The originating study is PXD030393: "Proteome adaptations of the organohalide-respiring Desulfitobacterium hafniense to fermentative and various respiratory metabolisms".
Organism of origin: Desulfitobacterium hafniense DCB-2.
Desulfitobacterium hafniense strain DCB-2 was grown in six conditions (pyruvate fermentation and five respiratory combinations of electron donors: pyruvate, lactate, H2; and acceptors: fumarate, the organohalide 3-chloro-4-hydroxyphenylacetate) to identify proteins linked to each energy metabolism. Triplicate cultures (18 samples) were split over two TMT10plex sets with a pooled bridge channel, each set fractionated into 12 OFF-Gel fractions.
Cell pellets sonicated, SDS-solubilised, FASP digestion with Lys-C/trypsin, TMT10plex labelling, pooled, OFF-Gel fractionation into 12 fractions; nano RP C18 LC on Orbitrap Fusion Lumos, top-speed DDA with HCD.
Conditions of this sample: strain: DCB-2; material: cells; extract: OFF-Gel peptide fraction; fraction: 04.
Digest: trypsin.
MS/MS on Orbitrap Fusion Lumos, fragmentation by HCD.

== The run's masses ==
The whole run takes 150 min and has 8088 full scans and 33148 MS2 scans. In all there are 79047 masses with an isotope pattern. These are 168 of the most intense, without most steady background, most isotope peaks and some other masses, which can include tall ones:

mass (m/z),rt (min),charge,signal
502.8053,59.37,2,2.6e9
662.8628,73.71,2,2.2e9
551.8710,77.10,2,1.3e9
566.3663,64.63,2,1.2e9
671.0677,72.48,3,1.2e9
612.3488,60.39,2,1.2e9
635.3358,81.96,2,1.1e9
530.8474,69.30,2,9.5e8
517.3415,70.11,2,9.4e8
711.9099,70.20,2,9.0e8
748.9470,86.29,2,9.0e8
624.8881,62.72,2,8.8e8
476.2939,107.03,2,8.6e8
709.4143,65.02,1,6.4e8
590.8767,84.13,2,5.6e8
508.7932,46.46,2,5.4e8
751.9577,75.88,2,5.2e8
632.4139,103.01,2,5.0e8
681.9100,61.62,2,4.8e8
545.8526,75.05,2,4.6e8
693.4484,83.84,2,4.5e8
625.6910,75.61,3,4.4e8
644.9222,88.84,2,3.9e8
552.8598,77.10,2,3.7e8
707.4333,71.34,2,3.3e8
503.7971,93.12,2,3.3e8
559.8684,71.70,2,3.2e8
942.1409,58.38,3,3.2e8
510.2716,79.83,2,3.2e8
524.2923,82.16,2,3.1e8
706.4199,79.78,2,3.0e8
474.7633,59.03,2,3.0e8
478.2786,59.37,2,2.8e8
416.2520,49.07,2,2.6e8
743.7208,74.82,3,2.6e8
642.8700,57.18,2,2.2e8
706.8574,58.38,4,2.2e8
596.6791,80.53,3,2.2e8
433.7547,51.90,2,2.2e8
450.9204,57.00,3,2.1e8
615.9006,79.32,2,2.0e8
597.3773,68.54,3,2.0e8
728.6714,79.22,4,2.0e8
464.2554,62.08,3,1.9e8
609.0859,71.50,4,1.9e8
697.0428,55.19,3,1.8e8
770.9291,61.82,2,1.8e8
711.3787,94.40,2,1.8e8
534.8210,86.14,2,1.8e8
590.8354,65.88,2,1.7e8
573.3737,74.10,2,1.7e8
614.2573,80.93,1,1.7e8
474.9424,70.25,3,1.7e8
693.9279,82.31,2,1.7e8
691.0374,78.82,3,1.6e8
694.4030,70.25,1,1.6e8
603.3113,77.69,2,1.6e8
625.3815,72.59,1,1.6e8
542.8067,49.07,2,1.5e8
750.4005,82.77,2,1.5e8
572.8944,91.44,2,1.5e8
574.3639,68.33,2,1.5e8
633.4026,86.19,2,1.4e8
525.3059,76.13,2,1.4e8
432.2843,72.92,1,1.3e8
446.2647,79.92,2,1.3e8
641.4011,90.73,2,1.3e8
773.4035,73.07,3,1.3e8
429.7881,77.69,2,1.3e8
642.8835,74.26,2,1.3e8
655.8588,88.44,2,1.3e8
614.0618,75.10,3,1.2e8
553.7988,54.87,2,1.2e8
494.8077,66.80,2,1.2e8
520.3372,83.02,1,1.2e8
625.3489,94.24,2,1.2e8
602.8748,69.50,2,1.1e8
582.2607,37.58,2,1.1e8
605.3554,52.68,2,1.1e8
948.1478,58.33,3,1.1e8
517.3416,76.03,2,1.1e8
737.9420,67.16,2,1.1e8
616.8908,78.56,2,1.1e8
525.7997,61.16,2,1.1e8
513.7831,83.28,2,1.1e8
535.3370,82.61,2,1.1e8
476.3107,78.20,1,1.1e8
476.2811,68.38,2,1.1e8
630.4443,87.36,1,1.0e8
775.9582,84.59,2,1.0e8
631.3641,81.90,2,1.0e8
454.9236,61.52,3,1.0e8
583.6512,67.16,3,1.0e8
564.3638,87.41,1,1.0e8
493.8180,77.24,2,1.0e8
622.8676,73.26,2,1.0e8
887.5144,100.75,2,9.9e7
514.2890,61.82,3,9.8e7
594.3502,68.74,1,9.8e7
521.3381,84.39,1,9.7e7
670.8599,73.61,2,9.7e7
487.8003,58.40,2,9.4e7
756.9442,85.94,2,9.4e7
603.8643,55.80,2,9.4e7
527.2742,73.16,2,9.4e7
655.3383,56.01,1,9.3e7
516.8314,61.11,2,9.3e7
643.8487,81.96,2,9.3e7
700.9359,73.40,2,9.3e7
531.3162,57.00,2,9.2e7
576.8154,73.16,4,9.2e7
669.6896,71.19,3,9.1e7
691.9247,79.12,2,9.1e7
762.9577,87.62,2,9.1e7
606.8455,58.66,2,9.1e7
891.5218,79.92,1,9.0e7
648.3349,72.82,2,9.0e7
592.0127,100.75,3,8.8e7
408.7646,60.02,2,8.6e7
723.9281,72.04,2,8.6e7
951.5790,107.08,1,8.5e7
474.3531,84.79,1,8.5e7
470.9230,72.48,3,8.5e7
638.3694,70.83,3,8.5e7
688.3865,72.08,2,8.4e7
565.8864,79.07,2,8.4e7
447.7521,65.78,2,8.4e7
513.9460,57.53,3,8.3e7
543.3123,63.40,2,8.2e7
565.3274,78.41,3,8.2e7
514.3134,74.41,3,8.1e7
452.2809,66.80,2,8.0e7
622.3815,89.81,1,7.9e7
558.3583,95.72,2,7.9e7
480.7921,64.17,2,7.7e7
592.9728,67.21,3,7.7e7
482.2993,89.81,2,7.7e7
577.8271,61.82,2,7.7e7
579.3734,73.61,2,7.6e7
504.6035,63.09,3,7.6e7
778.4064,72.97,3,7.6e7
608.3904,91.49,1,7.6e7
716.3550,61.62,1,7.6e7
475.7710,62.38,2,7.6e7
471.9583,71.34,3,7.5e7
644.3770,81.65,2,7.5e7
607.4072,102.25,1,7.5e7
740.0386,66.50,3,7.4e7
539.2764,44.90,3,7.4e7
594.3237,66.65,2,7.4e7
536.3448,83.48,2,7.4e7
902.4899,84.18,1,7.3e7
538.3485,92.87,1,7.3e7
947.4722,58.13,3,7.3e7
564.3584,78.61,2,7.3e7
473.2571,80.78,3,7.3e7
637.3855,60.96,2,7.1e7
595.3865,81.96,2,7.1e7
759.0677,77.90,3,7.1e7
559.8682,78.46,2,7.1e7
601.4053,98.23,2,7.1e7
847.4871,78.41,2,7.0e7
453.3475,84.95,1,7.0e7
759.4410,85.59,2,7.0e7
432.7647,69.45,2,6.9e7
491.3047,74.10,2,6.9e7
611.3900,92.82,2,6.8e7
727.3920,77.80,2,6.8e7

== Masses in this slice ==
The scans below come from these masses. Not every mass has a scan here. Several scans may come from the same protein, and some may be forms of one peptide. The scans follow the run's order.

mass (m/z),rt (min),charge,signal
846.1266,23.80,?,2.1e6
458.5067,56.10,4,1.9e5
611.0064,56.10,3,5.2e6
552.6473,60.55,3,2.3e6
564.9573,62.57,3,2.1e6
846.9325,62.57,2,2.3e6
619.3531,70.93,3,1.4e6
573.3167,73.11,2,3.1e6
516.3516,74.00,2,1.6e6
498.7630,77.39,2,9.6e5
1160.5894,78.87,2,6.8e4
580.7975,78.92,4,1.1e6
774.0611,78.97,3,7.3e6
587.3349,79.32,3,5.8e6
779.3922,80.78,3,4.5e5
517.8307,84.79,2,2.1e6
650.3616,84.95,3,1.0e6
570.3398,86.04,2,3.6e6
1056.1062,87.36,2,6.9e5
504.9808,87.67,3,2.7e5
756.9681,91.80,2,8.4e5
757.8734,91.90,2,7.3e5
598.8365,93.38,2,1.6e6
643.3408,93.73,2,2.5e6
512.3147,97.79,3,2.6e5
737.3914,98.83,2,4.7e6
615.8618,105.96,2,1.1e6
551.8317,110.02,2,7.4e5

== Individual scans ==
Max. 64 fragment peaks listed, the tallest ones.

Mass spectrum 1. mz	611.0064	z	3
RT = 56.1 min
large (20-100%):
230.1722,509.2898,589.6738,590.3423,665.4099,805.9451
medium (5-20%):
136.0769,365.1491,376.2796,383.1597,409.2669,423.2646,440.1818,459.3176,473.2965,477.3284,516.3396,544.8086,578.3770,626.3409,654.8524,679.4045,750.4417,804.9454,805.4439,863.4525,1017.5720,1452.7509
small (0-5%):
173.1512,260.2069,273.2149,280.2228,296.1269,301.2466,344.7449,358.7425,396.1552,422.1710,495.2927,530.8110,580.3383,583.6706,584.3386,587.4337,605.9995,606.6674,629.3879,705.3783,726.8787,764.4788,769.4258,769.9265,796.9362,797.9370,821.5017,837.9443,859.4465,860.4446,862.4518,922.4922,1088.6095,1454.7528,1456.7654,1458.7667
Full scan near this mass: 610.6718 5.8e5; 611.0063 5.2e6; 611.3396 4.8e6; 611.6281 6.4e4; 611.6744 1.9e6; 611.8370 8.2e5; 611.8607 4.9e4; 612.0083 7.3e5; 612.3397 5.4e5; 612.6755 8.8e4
Proposed sequence: [+229.1629]-K[+229.1629]EEGDAYGM[+15.9949]K[+229.1629] (prob. 99%)
Fragment matches:
y1+	376.2796
y3+	580.3383
b1+	587.4337
b2++	358.7425
b3++	423.2646
b5+	1017.5720
b5++	509.2898
b6+	1088.6095
b6++	544.8086
b7++	626.3409
b8++	654.8524
y2-CH4SO+	459.3176
y3-CH4SO+	516.3396
y4-CH4SO+	679.4045
y5-CH4SO+	750.4417
y7-CH4SO+	922.4922
parent-CH4SO+++	589.6738
imm(Y)	136.0769
cleaved tag	230.1722

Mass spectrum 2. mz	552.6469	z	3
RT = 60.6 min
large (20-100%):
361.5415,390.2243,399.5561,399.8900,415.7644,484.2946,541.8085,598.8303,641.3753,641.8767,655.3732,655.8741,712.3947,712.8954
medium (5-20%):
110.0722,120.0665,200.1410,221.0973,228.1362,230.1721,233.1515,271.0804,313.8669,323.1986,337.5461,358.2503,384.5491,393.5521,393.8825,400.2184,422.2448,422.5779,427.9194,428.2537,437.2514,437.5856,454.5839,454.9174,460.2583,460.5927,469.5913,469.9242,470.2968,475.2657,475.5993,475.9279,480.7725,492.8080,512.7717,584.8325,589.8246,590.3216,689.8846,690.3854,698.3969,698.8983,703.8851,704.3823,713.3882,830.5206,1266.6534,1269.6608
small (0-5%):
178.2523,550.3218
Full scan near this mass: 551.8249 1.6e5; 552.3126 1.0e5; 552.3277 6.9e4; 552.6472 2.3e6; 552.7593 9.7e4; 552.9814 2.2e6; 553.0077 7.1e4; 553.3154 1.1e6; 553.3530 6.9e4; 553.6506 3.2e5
Proposed sequence: [+229.1629]-QK[+229.1629]DHDNLNIT (prob. 99%)
Fragment matches:
y1+	120.0665
y2+	233.1515
b2++	358.2503
b3+	830.5206
b3++	415.7644
b4++	484.2946
b5++	541.8085
b6++	598.8303
b7++	655.3732
b8++	712.3947
b6-H2O++	589.8246
b6-NH3++	590.3216
b8-NH3++	703.8851
imm(H)	110.0722
cleaved tag	230.1721
b7++ isotope	655.8741
b8-NH3++ isotope	704.3823

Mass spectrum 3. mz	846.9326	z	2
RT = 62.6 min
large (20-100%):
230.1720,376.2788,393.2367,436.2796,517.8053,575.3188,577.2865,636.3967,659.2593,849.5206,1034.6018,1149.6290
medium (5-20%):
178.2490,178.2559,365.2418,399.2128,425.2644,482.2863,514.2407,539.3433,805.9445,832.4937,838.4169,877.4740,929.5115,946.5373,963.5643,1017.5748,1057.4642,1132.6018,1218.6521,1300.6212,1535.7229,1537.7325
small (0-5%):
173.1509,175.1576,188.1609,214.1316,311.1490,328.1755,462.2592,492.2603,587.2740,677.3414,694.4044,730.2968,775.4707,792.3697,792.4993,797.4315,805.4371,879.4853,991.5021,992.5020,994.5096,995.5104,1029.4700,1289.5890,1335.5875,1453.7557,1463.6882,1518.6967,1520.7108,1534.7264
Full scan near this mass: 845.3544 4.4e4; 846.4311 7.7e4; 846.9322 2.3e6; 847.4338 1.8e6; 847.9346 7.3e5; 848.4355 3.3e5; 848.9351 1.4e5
Proposed sequence: [+229.1629]-YC[+47.9847]DANGRPYK[+229.1629] (prob. 90%)
Fragment matches:
y1+	376.2788
y2+	539.3433
y3+	636.3967
y4+	792.4993
y5+	849.5206
y5++	425.2644
y6+	963.5643
y6++	482.2863
y7+	1034.6018
y7++	517.8053
y8+	1149.6290
y8++	575.3188
y9+	1300.6212
b1+	393.2367
b3+	659.2593
b4+	730.2968
b7+	1057.4642
y4-NH3+	775.4707
y5-NH3+	832.4937
y6-NH3+	946.5373
y7-NH3+	1017.5748
y8-NH3+	1132.6018
a1+	365.2418
a7+	1029.4700
parent-NH3++	838.4169
internal GR	214.1316
internal NGR	328.1755
internal ANGR	399.2128
cleaved tag	230.1720

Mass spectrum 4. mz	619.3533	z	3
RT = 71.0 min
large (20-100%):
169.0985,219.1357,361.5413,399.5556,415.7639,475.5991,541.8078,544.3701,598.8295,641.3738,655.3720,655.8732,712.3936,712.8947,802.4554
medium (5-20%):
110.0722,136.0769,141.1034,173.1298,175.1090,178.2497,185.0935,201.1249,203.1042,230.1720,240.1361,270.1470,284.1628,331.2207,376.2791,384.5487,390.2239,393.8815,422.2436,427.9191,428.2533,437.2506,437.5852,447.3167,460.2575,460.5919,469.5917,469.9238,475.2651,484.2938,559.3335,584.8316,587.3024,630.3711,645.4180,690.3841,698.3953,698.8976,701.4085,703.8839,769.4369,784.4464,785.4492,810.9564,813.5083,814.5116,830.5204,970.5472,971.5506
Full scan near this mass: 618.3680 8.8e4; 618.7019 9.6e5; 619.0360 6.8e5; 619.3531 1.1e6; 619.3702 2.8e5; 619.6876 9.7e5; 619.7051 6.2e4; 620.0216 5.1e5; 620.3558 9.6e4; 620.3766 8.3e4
Against scan 2, this peptide measures about 200.12 Da heavier. Shared peaks include scan 2's b3+, b3++, b4++, b5++, b6++, b7++ and b8++.
Proposed sequence: [+229.1629]-QK[+229.1629]DHDNLNITTV (prob. 99%)
Fragment matches:
y2+	219.1357
b3+	830.5204
b3++	415.7639
b4++	484.2938
b5++	541.8078
b6++	598.8295
b7++	655.3720
b8++	712.3936
y2-H2O+	201.1249
b8-NH3++	703.8839
imm(H)	110.0722
cleaved tag	230.1720
b7++ isotope	655.8732
b8++ isotope	712.8947

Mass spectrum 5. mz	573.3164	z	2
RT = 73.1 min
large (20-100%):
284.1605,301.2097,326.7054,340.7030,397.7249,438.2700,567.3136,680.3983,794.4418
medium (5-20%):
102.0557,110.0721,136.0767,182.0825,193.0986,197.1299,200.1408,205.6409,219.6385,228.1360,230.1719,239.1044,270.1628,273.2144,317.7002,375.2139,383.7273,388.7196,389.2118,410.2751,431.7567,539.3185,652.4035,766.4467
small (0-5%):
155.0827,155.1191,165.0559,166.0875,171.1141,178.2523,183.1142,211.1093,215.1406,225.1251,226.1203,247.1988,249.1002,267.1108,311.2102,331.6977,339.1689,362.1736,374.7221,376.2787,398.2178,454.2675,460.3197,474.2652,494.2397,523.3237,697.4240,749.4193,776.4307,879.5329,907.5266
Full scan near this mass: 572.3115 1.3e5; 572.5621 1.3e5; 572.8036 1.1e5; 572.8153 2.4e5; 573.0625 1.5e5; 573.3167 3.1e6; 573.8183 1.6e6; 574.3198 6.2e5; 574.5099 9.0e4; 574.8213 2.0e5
Proposed sequence: [+229.1629]-AHEINIGY (prob. 99%)
Fragment matches:
y1+	182.0825
y2+	239.1044
b1+	301.2097
b2+	438.2700
b3+	567.3136
b4+	680.3983
b4++	340.7030
b5+	794.4418
b5++	397.7249
b6+	907.5266
b6++	454.2675
b4-H2O++	331.6977
b5-H2O+	776.4307
b5-H2O++	388.7196
b5-NH3++	389.2118
b7-NH3++	474.2652
a1+	273.2144
a2+	410.2751
a3+	539.3185
a4+	652.4035
a5+	766.4467
a6+	879.5329
internal IG	171.1141
internal IN-CO	200.1408
internal IN	228.1360
internal HE-H2O	249.1002
internal HE	267.1108
internal HEIN	494.2397
imm(E)	102.0557
imm(H)	110.0721
imm(Y)	136.0767
cleaved tag	230.1719

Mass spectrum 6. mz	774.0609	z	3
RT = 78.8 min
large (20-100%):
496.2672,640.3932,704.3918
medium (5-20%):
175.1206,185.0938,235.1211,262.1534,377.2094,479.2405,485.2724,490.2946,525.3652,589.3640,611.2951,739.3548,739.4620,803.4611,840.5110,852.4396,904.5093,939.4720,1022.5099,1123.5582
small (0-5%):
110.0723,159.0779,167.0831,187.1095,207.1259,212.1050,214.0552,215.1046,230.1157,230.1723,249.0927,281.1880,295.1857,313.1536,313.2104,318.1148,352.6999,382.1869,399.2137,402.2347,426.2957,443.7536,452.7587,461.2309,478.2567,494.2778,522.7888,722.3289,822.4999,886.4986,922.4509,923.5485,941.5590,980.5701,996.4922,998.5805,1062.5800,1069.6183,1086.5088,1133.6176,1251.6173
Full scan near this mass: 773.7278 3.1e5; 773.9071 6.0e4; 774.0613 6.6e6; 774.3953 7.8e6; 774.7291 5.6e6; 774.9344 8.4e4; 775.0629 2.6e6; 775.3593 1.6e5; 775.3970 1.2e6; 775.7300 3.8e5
Proposed sequence: [+229.1629]-M[+15.9949]LVDVTTGATM[+15.9949]SLQDPHSR (prob. 99%)
Fragment matches:
y1+	175.1206
y2+	262.1534
y3+	399.2137
y4+	496.2672
y5+	611.2951
y6+	739.3548
y7+	852.4396
y8+	939.4720
y9+	1086.5088
b1+	377.2094
b2+	490.2946
b3+	589.3640
b4+	704.3918
b5+	803.4611
b6+	904.5093
b8+	1062.5800
b9+	1133.6176
y3-NH3+	382.1869
y4-H2O+	478.2567
y4-NH3+	479.2405
y6-NH3+	722.3289
y8-NH3+	922.4509
y8-H2O++	461.2309
y9-CH4SO+	1022.5099
y10-CH4SO+	1123.5582
y12-CH4SO+	1251.6173
b2-CH4SO+	426.2957
b3-CH4SO+	525.3652
b4-CH4SO+	640.3932
b5-CH4SO+	739.4620
b6-CH4SO+	840.5110
b6-H2O+	886.4986
b7-CH4SO+	941.5590
b8-CH4SO+	998.5805
b9-CH4SO+	1069.6183
internal TG	159.0779
internal VD-CO	187.1095
internal PH-CO	207.1259
internal TGA-H2O	212.1050
internal VD	215.1046
internal TGA	230.1157
internal PH	235.1211
internal TM[+15.9949]	249.0927
imm(H)	110.0723
cleaved tag	230.1723

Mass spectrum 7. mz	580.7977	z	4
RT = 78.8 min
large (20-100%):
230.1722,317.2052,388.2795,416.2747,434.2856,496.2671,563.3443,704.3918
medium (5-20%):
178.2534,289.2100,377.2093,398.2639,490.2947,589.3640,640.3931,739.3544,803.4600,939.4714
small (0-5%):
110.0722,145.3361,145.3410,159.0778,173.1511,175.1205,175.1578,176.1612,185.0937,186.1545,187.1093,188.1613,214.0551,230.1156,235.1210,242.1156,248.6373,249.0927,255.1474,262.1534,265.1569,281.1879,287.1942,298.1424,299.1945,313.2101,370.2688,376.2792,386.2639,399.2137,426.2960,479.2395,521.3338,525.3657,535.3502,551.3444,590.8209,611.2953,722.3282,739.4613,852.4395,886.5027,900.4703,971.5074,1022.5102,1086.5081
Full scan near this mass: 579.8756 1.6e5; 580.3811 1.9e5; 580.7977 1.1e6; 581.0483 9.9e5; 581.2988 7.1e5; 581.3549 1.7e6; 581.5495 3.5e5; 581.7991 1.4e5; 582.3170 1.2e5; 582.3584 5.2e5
Same neutral mass as scan 6, at another charge and at about the same time. The peaks in common include scan 6's y2+, y3+, y4+, y5+, y6+, y7+, y8+ and y9+.
Proposed sequence: [+229.1629]-M[+15.9949]LVDVTTGATM[+15.9949]SLQDPHSR (prob. 99%)
Fragment matches:
y1+	175.1205
y2+	262.1534
y3+	399.2137
y4+	496.2671
y4++	248.6373
y5+	611.2953
y6+	739.3544
y7+	852.4395
y8+	939.4714
y9+	1086.5081
b1+	377.2093
b2+	490.2947
b3+	589.3640
b4+	704.3918
b5+	803.4600
y4-NH3+	479.2395
y6-NH3+	722.3282
y9-CH4SO+	1022.5102
b2-CH4SO+	426.2960
b3-CH4SO+	525.3657
b4-CH4SO+	640.3931
b5-CH4SO+	739.4613
b6-H2O+	886.5027
internal TGA	230.1156
imm(H)	110.0722
cleaved tag	230.1722

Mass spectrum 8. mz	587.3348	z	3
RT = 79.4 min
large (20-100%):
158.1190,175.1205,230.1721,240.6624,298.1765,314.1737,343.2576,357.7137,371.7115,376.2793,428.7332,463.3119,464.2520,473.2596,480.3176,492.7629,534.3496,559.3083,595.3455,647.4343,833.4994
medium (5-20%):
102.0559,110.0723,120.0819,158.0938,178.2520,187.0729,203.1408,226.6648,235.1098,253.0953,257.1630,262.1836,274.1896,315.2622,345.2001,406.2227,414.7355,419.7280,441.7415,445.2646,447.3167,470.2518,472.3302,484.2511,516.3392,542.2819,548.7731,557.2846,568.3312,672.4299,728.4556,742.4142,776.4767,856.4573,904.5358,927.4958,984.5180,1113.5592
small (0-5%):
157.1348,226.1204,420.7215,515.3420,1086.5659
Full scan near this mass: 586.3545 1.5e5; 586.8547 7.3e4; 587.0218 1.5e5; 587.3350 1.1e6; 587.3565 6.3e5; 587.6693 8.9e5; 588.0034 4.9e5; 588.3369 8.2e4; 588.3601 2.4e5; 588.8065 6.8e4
Proposed sequence: [+229.1629]-IHDFNAGELASK[+229.1629] (prob. 99%)
Fragment matches:
y1+	376.2793
y2+	463.3119
y3+	534.3496
y4+	647.4343
y5+	776.4767
y6+	833.4994
y7+	904.5358
b1+	343.2576
b2+	480.3176
b2++	240.6624
b3+	595.3455
b3++	298.1765
b4+	742.4142
b4++	371.7115
b5+	856.4573
b5++	428.7332
b6+	927.4958
b6++	464.2520
b7+	984.5180
b7++	492.7629
b8+	1113.5592
b8++	557.2846
y3-H2O+	516.3392
b5-H2O++	419.7280
b7-NH3++	484.2511
b8-NH3++	548.7731
a1+	315.2622
internal GE	187.0729
internal HD	253.0953
internal ELA	314.1737
imm(E)	102.0559
imm(H)	110.0723
imm(F)	120.0819
cleaved tag	230.1721

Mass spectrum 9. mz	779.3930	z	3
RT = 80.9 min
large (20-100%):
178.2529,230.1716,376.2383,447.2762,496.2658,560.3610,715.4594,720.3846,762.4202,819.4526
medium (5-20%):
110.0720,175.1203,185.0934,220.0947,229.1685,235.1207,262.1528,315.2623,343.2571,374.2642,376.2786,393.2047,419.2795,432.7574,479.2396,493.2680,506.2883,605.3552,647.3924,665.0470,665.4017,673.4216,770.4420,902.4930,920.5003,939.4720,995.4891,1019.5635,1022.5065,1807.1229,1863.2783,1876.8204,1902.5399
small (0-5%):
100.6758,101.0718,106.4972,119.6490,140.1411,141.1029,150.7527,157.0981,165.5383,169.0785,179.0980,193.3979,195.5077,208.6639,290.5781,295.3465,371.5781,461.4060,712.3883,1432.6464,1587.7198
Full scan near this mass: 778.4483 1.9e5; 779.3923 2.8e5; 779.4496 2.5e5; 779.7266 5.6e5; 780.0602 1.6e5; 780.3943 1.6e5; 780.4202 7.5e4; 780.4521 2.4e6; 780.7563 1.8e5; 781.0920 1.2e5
Compared with scan 7, this peptide measures about 16.00 Da heavier. Recurring here: that scan's y1+, y2+, y4+ and y8+. Moved by the same mass: that scan's b1+ to 393.2047, b2+ to 506.2883, b3+ to 605.3552, b4+ to 720.3846, b5+ to 819.4526.
Proposed sequence: [+229.1629]-M[+31.9898]LVDVTTGATM[+15.9949]SLQDPHSR (prob. 90%)
Fragment matches:
y1+	175.1203
y2+	262.1528
y4+	496.2658
y8+	939.4720
b1+	393.2047
b2+	506.2883
b3+	605.3552
b4+	720.3846
b5+	819.4526
b6+	920.5003
y4-NH3+	479.2396
y9-CH4SO+	1022.5065
b6-H2O+	902.4930
imm(Q)	101.0718
imm(H)	110.0720
cleaved tag	230.1716

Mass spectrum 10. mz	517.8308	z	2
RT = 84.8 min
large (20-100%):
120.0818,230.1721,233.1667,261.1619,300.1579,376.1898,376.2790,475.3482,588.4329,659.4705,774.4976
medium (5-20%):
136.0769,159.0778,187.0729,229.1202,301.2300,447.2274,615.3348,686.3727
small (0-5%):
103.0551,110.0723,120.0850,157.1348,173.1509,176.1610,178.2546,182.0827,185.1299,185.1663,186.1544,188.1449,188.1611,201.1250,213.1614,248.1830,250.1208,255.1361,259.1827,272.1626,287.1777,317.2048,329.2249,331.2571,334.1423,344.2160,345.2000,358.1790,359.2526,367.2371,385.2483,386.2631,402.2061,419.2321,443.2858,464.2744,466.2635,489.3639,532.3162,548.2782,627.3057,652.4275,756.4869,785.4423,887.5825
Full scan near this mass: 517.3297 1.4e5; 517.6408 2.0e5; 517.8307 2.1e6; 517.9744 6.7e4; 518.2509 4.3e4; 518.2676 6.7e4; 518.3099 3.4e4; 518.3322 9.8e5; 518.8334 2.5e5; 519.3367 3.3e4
Proposed sequence: FIDALVK[+229.1629] (prob. 99%)
Fragment matches:
y1+	376.2790
y2+	475.3482
y3+	588.4329
y4+	659.4705
y5+	774.4976
y6+	887.5825
b2+	261.1619
b3+	376.1898
b4+	447.2274
y1-NH3+	359.2526
y5-H2O+	756.4869
b3-H2O+	358.1790
a2+	233.1667
a4+	419.2321
internal AL-CO	157.1348
internal DA-CO	159.0778
internal AL	185.1299
internal LV-CO	185.1663
internal DA	187.0729
internal ID-CO	201.1250
internal LV	213.1614
internal ID	229.1202
internal IDA	300.1579
imm(F)	120.0818
cleaved tag	230.1721

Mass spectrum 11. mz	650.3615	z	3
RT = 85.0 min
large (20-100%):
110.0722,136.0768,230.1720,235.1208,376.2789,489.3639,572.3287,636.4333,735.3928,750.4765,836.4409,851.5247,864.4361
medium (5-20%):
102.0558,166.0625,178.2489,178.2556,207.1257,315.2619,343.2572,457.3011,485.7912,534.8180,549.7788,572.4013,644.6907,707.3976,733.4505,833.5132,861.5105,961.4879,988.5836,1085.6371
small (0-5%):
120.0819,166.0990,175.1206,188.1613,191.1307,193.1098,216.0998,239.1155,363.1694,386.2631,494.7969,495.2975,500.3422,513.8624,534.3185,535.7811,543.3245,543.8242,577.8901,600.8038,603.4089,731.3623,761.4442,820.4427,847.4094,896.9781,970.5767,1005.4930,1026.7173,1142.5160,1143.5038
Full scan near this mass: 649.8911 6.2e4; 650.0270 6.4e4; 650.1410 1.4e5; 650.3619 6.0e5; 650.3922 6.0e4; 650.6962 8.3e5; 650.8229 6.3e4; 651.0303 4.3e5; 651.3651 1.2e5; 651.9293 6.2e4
Proposed sequence: [+229.1629]-INDYEPHTNFLK[+229.1629] (prob. 99%)
Fragment matches:
y1+	376.2789
y2+	489.3639
y3+	636.4333
y4+	750.4765
y5+	851.5247
y6+	988.5836
y6++	494.7969
y7+	1085.6371
y7++	543.3245
b1+	343.2572
b2+	457.3011
b3+	572.3287
b4+	735.3928
b5+	864.4361
b6+	961.4879
b7++	549.7788
y4-NH3+	733.4505
y5-H2O+	833.5132
y6-H2O+	970.5767
y6-H2O++	485.7912
y7-H2O++	534.3185
b5-NH3+	847.4094
a1+	315.2619
a4+	707.3976
a5+	836.4409
parent-NH3+++	644.6907
internal PH-CO	207.1257
internal TN	216.0998
internal PH	235.1208
internal HT	239.1155
internal TNF	363.1694
imm(E)	102.0558
imm(H)	110.0722
imm(F)	120.0819
imm(Y)	136.0768
cleaved tag	230.1720
y6++ isotope	495.2975
y7++ isotope	543.8242

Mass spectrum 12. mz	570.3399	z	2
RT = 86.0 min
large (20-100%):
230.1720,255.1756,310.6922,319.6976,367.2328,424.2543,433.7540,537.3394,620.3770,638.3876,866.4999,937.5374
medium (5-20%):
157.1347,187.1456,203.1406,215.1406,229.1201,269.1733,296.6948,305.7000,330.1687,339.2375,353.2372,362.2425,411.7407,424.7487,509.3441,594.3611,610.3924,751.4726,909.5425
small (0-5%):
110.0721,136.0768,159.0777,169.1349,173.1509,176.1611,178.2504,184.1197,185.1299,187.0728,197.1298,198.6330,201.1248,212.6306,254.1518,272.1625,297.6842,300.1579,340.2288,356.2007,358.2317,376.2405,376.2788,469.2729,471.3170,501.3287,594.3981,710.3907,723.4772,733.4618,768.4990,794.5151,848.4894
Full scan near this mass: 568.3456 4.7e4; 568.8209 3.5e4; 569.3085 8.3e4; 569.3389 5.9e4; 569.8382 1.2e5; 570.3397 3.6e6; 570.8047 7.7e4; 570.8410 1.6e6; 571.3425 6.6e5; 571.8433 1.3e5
Proposed sequence: [+229.1629]-HGLTIDALA (prob. 99%)
Fragment matches:
y2+	203.1406
b1+	367.2328
b2+	424.2543
b3+	537.3394
b4+	638.3876
b4++	319.6976
b5+	751.4726
b5++	376.2405
b6+	866.4999
b6++	433.7540
b7+	937.5374
b7++	469.2729
y2-H2O+	185.1299
b4-H2O+	620.3770
b4-H2O++	310.6922
b5-H2O+	733.4618
b6-H2O+	848.4894
b6-H2O++	424.7487
a1+	339.2375
a3+	509.3441
a4+	610.3924
a5+	723.4772
a7+	909.5425
internal DA-CO	159.0777
internal DA	187.0728
internal LT-CO	187.1456
internal LT-H2O	197.1298
internal ID-CO	201.1248
internal LT	215.1406
internal ID	229.1201
internal GLT-H2O	254.1518
internal GLT	272.1625
internal IDA	300.1579
internal TID	330.1687
imm(H)	110.0721
cleaved tag	230.1720

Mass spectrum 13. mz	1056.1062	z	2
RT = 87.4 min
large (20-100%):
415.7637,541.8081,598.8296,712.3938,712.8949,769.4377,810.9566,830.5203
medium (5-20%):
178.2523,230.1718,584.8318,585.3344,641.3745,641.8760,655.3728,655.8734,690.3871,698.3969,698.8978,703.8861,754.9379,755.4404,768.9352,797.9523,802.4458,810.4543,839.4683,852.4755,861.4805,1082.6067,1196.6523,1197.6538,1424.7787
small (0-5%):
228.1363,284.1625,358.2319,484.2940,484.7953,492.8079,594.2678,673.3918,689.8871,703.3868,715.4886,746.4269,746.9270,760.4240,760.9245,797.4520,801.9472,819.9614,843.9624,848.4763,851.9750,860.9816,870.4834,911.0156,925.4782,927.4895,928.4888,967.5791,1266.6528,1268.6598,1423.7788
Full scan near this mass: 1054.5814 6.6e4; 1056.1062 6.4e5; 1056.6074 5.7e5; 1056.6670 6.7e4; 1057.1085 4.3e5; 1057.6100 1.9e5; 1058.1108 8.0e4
Relative to scan 4, the neutral mass is about 255.16 Da heavier. Shared peaks include that scan's b3+, b7++ and b8++.
Proposed sequence: [+229.1629]-QK[+229.1629]DHDNLNITTVAAL (prob. 99%)
Fragment matches:
b1+	358.2319
b2+	715.4886
b3+	830.5203
b4+	967.5791
b5+	1082.6067
b6+	1196.6523
b7++	655.3728
b8+	1423.7788
b8++	712.3938
b9++	768.9352
b8-H2O++	703.3868
b8-NH3++	703.8861
b9-NH3++	760.4240
b10-H2O++	810.4543
b11-H2O++	860.9816
cleaved tag	230.1718
b7++ isotope	655.8734
b9-NH3++ isotope	760.9245
b6+ isotope	1197.6538

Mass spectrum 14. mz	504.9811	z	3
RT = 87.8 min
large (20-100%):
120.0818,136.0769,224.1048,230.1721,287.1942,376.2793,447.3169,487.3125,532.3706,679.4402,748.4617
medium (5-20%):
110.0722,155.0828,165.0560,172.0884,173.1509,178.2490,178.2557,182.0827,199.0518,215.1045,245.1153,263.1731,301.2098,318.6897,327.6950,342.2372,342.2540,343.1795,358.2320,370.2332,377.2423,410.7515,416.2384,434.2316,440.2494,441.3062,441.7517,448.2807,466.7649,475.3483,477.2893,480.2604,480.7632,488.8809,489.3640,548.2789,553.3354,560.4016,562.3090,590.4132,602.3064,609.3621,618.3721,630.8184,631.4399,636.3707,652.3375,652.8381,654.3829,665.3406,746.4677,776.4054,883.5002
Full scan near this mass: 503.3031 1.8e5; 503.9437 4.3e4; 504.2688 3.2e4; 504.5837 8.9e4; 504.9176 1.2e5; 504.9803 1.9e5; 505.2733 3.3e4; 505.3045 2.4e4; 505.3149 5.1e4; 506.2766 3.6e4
Proposed sequence: [+229.1629]-H[+15.9949]GLTIDALAK[+229.1629] (prob. 75%); alternatively other (prob. 25%)
Fragment matches:
y1+	376.2793
y2+	447.3169
y3+	560.4016
y4+	631.4399
y5+	746.4677
b2+	440.2494
b3+	553.3354
b4+	654.3829
b4++	327.6950
b6++	441.7517
b4-H2O+	636.3707
b4-H2O++	318.6897
imm(H)	110.0722
cleaved tag	230.1721

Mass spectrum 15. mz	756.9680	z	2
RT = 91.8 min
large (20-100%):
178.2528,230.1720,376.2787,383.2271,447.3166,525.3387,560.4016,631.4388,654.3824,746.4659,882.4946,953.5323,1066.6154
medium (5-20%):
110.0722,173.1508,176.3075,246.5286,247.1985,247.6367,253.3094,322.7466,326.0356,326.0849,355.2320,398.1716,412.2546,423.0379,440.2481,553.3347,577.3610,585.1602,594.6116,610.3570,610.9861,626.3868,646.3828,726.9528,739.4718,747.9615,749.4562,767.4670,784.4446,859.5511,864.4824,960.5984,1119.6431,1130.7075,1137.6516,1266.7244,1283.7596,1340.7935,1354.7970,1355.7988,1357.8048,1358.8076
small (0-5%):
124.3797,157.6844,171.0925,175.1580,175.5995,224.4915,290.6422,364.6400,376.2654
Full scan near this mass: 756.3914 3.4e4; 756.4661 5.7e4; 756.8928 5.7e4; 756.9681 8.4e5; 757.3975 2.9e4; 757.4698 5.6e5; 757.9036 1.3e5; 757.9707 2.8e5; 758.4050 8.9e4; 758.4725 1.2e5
Proposed sequence: [+229.1629]-H[+15.9949]GLTIDALAK[+229.1629] (prob. 90%)
Fragment matches:
y1+	376.2787
y2+	447.3166
y3+	560.4016
y4+	631.4388
y5+	746.4659
y6+	859.5511
y7+	960.5984
y9+	1130.7075
b1+	383.2271
b2+	440.2481
b3+	553.3347
b4+	654.3824
b5+	767.4670
b6+	882.4946
b7+	953.5323
b8+	1066.6154
b9+	1137.6516
b5-H2O+	749.4562
b6-H2O+	864.4824
b9-H2O+	1119.6431
a1+	355.2320
a2+	412.2546
a3+	525.3387
a4+	626.3868
a5+	739.4718
parent-H2O++	747.9615
imm(H)	110.0722
cleaved tag	230.1720

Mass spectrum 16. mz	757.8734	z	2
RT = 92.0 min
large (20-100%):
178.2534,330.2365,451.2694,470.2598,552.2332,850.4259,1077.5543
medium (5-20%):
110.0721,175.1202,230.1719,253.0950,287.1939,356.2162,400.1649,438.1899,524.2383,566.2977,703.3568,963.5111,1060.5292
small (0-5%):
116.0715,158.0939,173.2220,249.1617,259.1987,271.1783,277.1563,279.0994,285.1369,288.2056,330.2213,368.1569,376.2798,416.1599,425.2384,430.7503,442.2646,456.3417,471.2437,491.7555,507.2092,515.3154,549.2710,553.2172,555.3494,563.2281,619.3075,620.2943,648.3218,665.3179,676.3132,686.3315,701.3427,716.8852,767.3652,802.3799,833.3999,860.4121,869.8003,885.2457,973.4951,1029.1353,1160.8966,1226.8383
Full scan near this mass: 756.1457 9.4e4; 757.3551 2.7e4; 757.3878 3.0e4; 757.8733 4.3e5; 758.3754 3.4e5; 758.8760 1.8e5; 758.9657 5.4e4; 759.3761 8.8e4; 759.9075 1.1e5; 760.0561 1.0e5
Proposed sequence: [+229.1629]-GC[+47.9847]NIFHDYLR (prob. 90%)
Fragment matches:
y1+	175.1202
y2+	288.2056
y3+	451.2694
y4+	566.2977
y5+	703.3568
y6+	850.4259
y7+	963.5111
y8+	1077.5543
b1+	287.1939
b2+	438.1899
b3+	552.2332
b4+	665.3179
y1-NH3+	158.0939
y2-NH3+	271.1783
y4-NH3+	549.2710
y5-NH3+	686.3315
y6-NH3+	833.3999
y8-NH3+	1060.5292
a1+	259.1987
a3+	524.2383
internal YL-CO	249.1617
internal HD	253.0950
internal YL	277.1563
internal DY	279.0994
internal FH	285.1369
internal FHD	400.1649
internal HDY	416.1599
internal FHDY	563.2281
imm(H)	110.0721
cleaved tag	230.1719

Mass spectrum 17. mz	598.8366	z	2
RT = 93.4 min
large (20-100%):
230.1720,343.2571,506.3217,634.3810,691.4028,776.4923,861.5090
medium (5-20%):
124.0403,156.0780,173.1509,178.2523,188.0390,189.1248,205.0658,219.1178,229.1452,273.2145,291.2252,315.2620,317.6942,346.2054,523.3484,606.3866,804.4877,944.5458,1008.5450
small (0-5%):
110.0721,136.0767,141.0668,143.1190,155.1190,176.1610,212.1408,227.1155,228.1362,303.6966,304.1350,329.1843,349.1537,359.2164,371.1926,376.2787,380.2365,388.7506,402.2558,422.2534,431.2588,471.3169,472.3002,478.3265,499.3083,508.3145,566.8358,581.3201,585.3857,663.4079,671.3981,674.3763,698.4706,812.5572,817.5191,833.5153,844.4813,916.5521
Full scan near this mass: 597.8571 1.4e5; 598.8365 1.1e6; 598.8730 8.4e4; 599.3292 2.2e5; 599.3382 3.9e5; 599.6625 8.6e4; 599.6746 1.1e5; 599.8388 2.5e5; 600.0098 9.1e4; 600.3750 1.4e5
Proposed sequence: [+229.1629]-LYQGIGM[+15.9949]VA (prob. 99%)
Fragment matches:
y2+	189.1248
b1+	343.2571
b2+	506.3217
b3+	634.3810
b4+	691.4028
b5+	804.4877
b6+	861.5090
b7+	1008.5450
y4-CH4SO+	329.1843
b4-NH3+	674.3763
b6-NH3+	844.4813
b7-CH4SO+	944.5458
a1+	315.2620
a2+	478.3265
a3+	606.3866
a4+	663.4079
a5+	776.4923
a6+	833.5153
parent-CH4SO++	566.8358
internal GM[+15.9949]	205.0658
internal GIG	228.1362
internal GM[+15.9949]V	304.1350
internal YQG	349.1537
imm(Y)	136.0767
cleaved tag	230.1720

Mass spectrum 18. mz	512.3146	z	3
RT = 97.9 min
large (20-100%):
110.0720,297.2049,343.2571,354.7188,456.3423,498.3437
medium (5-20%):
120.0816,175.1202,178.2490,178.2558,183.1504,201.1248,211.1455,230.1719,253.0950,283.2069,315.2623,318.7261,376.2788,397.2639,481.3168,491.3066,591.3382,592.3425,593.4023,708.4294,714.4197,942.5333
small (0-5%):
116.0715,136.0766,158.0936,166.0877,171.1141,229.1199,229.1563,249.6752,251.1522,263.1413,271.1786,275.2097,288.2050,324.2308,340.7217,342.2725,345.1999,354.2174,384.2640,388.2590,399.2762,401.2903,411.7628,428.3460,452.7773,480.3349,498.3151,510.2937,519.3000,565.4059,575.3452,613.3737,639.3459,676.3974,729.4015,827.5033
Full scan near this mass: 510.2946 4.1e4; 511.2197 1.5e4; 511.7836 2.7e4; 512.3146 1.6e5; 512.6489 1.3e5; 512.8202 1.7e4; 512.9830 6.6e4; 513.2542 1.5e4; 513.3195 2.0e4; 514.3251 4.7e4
Proposed sequence: [+229.1629]-ILHDITDPLIR (prob. 99%)
Fragment matches:
y1+	175.1202
y2+	288.2050
y3+	401.2903
y4+	498.3437
y4++	249.6752
y5+	613.3737
y6+	714.4197
y7+	827.5033
y8+	942.5333
b1+	343.2571
b2+	456.3423
b3+	593.4023
b3++	297.2049
b4+	708.4294
b4++	354.7188
b7++	519.3000
y1-NH3+	158.0936
y2-NH3+	271.1786
y3-NH3+	384.2640
y4-H2O+	480.3349
y4-NH3+	481.3168
b6-H2O++	452.7773
b7-H2O++	510.2937
a1+	315.2623
a2+	428.3460
a3+	565.4059
internal PL-CO	183.1504
internal DI-CO	201.1248
internal PL	211.1455
internal DI	229.1199
internal LH	251.1522
internal HD	253.0950
internal PLI	324.2308
imm(H)	110.0720
cleaved tag	230.1719

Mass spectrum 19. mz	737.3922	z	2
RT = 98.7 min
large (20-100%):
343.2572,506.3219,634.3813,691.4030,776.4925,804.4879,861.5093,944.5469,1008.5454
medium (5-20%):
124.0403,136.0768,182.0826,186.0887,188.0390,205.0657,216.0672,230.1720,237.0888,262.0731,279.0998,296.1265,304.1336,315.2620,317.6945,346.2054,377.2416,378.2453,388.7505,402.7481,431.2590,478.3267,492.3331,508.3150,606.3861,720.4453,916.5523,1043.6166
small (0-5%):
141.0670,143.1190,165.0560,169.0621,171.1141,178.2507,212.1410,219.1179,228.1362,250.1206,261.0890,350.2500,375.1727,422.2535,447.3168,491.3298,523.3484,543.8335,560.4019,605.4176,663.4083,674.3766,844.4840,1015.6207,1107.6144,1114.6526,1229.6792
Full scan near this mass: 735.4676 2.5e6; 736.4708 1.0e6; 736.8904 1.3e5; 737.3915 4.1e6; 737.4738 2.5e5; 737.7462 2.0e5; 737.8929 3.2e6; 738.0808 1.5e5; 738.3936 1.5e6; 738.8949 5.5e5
Compared with scan 17, the neutral mass is about 277.11 Da heavier. Recurring here: that scan's b1+, b2+, b3+, b4+, b5+, b6+ and b7+.
Proposed sequence: [+229.1629]-LYQGIGM[+15.9949]VANY (prob. 99%)
Fragment matches:
y1+	182.0826
y2+	296.1265
b1+	343.2572
b2+	506.3219
b3+	634.3813
b4+	691.4030
b5+	804.4879
b6+	861.5093
b7+	1008.5454
b8+	1107.6144
y2-NH3+	279.0998
b4-NH3+	674.3766
b6-NH3+	844.4840
b7-CH4SO+	944.5469
b8-CH4SO+	1043.6166
b9-CH4SO+	1114.6526
a1+	315.2620
a2+	478.3267
a3+	606.3861
a4+	663.4083
a5+	776.4925
internal GI-CO	143.1190
internal GI	171.1141
internal QG	186.0887
internal GM[+15.9949]	205.0657
internal GIG	228.1362
internal GM[+15.9949]V	304.1336
internal GIGM[+15.9949]	375.1727
imm(Y)	136.0768
cleaved tag	230.1720

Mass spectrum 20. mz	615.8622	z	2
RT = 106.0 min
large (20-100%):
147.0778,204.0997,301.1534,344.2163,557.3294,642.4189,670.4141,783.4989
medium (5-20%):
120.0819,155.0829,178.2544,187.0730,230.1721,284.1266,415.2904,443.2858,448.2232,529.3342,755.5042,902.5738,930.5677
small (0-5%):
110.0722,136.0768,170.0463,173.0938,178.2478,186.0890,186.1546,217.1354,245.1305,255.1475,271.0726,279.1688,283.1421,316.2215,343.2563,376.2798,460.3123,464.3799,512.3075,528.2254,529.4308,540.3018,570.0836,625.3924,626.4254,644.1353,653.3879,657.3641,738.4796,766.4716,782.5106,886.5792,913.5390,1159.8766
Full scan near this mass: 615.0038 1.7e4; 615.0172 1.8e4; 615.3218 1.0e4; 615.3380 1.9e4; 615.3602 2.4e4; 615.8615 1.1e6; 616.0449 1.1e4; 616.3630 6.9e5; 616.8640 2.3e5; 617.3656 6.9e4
Proposed sequence: [+229.1629]-NVNLIFPGQ (prob. 99%)
Fragment matches:
y1+	147.0778
y2+	204.0997
y3+	301.1534
y4+	448.2232
b1+	344.2163
b2+	443.2858
b3+	557.3294
b4+	670.4141
b5+	783.4989
b6+	930.5677
y2-H2O+	186.0890
y2-NH3+	187.0730
y3-H2O+	283.1421
y3-NH3+	284.1266
y6-NH3+	657.3641
b3-NH3+	540.3018
b4-NH3+	653.3879
b5-NH3+	766.4716
b6-NH3+	913.5390
a1+	316.2215
a2+	415.2904
a3+	529.3342
a4+	642.4189
a5+	755.5042
a6+	902.5738
internal PG	155.0829
internal FP-CO	217.1354
internal FP	245.1305
imm(F)	120.0819
cleaved tag	230.1721

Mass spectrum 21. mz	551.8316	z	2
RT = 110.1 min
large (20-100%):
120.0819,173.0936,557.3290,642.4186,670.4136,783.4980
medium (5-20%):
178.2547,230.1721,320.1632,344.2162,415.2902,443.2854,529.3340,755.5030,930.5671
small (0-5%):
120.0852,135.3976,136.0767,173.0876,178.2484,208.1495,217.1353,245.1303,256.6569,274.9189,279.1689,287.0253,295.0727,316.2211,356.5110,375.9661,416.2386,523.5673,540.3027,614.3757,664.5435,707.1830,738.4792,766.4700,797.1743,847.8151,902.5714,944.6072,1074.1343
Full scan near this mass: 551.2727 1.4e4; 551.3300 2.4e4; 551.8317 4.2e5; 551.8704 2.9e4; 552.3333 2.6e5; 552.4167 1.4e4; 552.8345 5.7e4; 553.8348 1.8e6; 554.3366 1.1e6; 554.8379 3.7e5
Against scan 20, the neutral mass is about 128.06 Da lighter. The peaks in common include scan 20's b1+, b2+, b3+, b4+, b5+ and b6+. Shifted by that mass: scan 20's y3+ to 173.0936 (y2+ here), y4+ to 320.1632 (y3+ here).
Proposed sequence: [+229.1629]-NVNLIFPG (prob. 99%)
Fragment matches:
y2+	173.0936
y3+	320.1632
b1+	344.2162
b2+	443.2854
b3+	557.3290
b4+	670.4136
b5+	783.4980
b6+	930.5671
b3-NH3+	540.3027
b5-NH3+	766.4700
a1+	316.2211
a2+	415.2902
a3+	529.3340
a4+	642.4186
a5+	755.5030
a6+	902.5714
internal FP-CO	217.1353
internal FP	245.1303
imm(F)	120.0819
cleaved tag	230.1721

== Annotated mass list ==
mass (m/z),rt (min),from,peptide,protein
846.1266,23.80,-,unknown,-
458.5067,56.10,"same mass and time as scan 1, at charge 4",[+229.1629]-K[+229.1629]EEGDAYGM[+15.9949]K[+229.1629],Peptidoglycan-binding LysM (B8FSR2)
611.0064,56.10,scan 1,[+229.1629]-K[+229.1629]EEGDAYGM[+15.9949]K[+229.1629],Peptidoglycan-binding LysM (B8FSR2)
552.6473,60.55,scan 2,[+229.1629]-QK[+229.1629]DHDNLNIT,Peptidoglycan-binding LysM (B8FSR2)
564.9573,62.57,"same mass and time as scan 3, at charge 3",[+229.1629]-YC[+47.9847]DANGRPYK[+229.1629],Peptidoglycan-binding LysM (B8FSR2)
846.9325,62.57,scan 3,[+229.1629]-YC[+47.9847]DANGRPYK[+229.1629],Peptidoglycan-binding LysM (B8FSR2)
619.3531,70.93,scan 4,[+229.1629]-QK[+229.1629]DHDNLNITTV,Peptidoglycan-binding LysM (B8FSR2)
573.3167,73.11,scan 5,[+229.1629]-AHEINIGY,Radical SAM domain protein (B8FTU4)
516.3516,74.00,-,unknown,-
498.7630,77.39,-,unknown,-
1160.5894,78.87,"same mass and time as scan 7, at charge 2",[+229.1629]-M[+15.9949]LVDVTTGATM[+15.9949]SLQDPHSR,Peptidoglycan-binding LysM (B8FSR2)
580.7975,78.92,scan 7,[+229.1629]-M[+15.9949]LVDVTTGATM[+15.9949]SLQDPHSR,Peptidoglycan-binding LysM (B8FSR2)
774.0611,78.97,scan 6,[+229.1629]-M[+15.9949]LVDVTTGATM[+15.9949]SLQDPHSR,Peptidoglycan-binding LysM (B8FSR2)
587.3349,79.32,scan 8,[+229.1629]-IHDFNAGELASK[+229.1629],Radical SAM domain protein (B8FTU4)
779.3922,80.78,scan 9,[+229.1629]-M[+31.9898]LVDVTTGATM[+15.9949]SLQDPHSR,Peptidoglycan-binding LysM (B8FSR2)
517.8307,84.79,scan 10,FIDALVK[+229.1629],Peptidoglycan-binding LysM (B8FSR2)
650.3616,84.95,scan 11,[+229.1629]-INDYEPHTNFLK[+229.1629],Extracellular solute-binding protein family 5 (B8G0Y5)
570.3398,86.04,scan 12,[+229.1629]-HGLTIDALA,Peptidoglycan-binding LysM (B8FSR2)
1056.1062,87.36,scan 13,[+229.1629]-QK[+229.1629]DHDNLNITTVAAL,Peptidoglycan-binding LysM (B8FSR2)
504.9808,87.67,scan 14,[+229.1629]-H[+15.9949]GLTIDALAK[+229.1629] (uncertain),"Peptidoglycan-binding LysM (B8FSR2), if the peptide is right"
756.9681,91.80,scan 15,[+229.1629]-H[+15.9949]GLTIDALAK[+229.1629],Peptidoglycan-binding LysM (B8FSR2)
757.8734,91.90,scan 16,[+229.1629]-GC[+47.9847]NIFHDYLR,Radical SAM domain protein (B8FTU4)
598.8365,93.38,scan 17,[+229.1629]-LYQGIGM[+15.9949]VA,Peptidoglycan-binding LysM (B8FSR2)
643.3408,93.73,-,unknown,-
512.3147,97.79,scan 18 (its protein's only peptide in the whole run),[+229.1629]-ILHDITDPLIR,YggT family protein (B8FT39) (rests on one peptide)
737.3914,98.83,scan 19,[+229.1629]-LYQGIGM[+15.9949]VANY,Peptidoglycan-binding LysM (B8FSR2)
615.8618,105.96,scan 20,[+229.1629]-NVNLIFPGQ,Peptidoglycan-binding LysM (B8FSR2)
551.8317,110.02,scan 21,[+229.1629]-NVNLIFPG,Peptidoglycan-binding LysM (B8FSR2)

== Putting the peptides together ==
- Scans 1, 2, 3, 4, 6, 7, 9, 10, 12, 13, 15, 17, 19, 20 and 21: 13 peptides of Peptidoglycan-binding LysM (Dhaf_2242, B8FSR2). These scans cover residues 85-94, 101-109, 141-151, 158-172, 222-231, 266-275 and 300-325 of its 334 residues. Scan 14 may belong here too.
- Scans 5, 8 and 16: 3 peptides of Radical SAM domain protein (Dhaf_4178, B8FTU4). These scans cover residues 56-63, 161-170 and 397-408 of its 440 residues.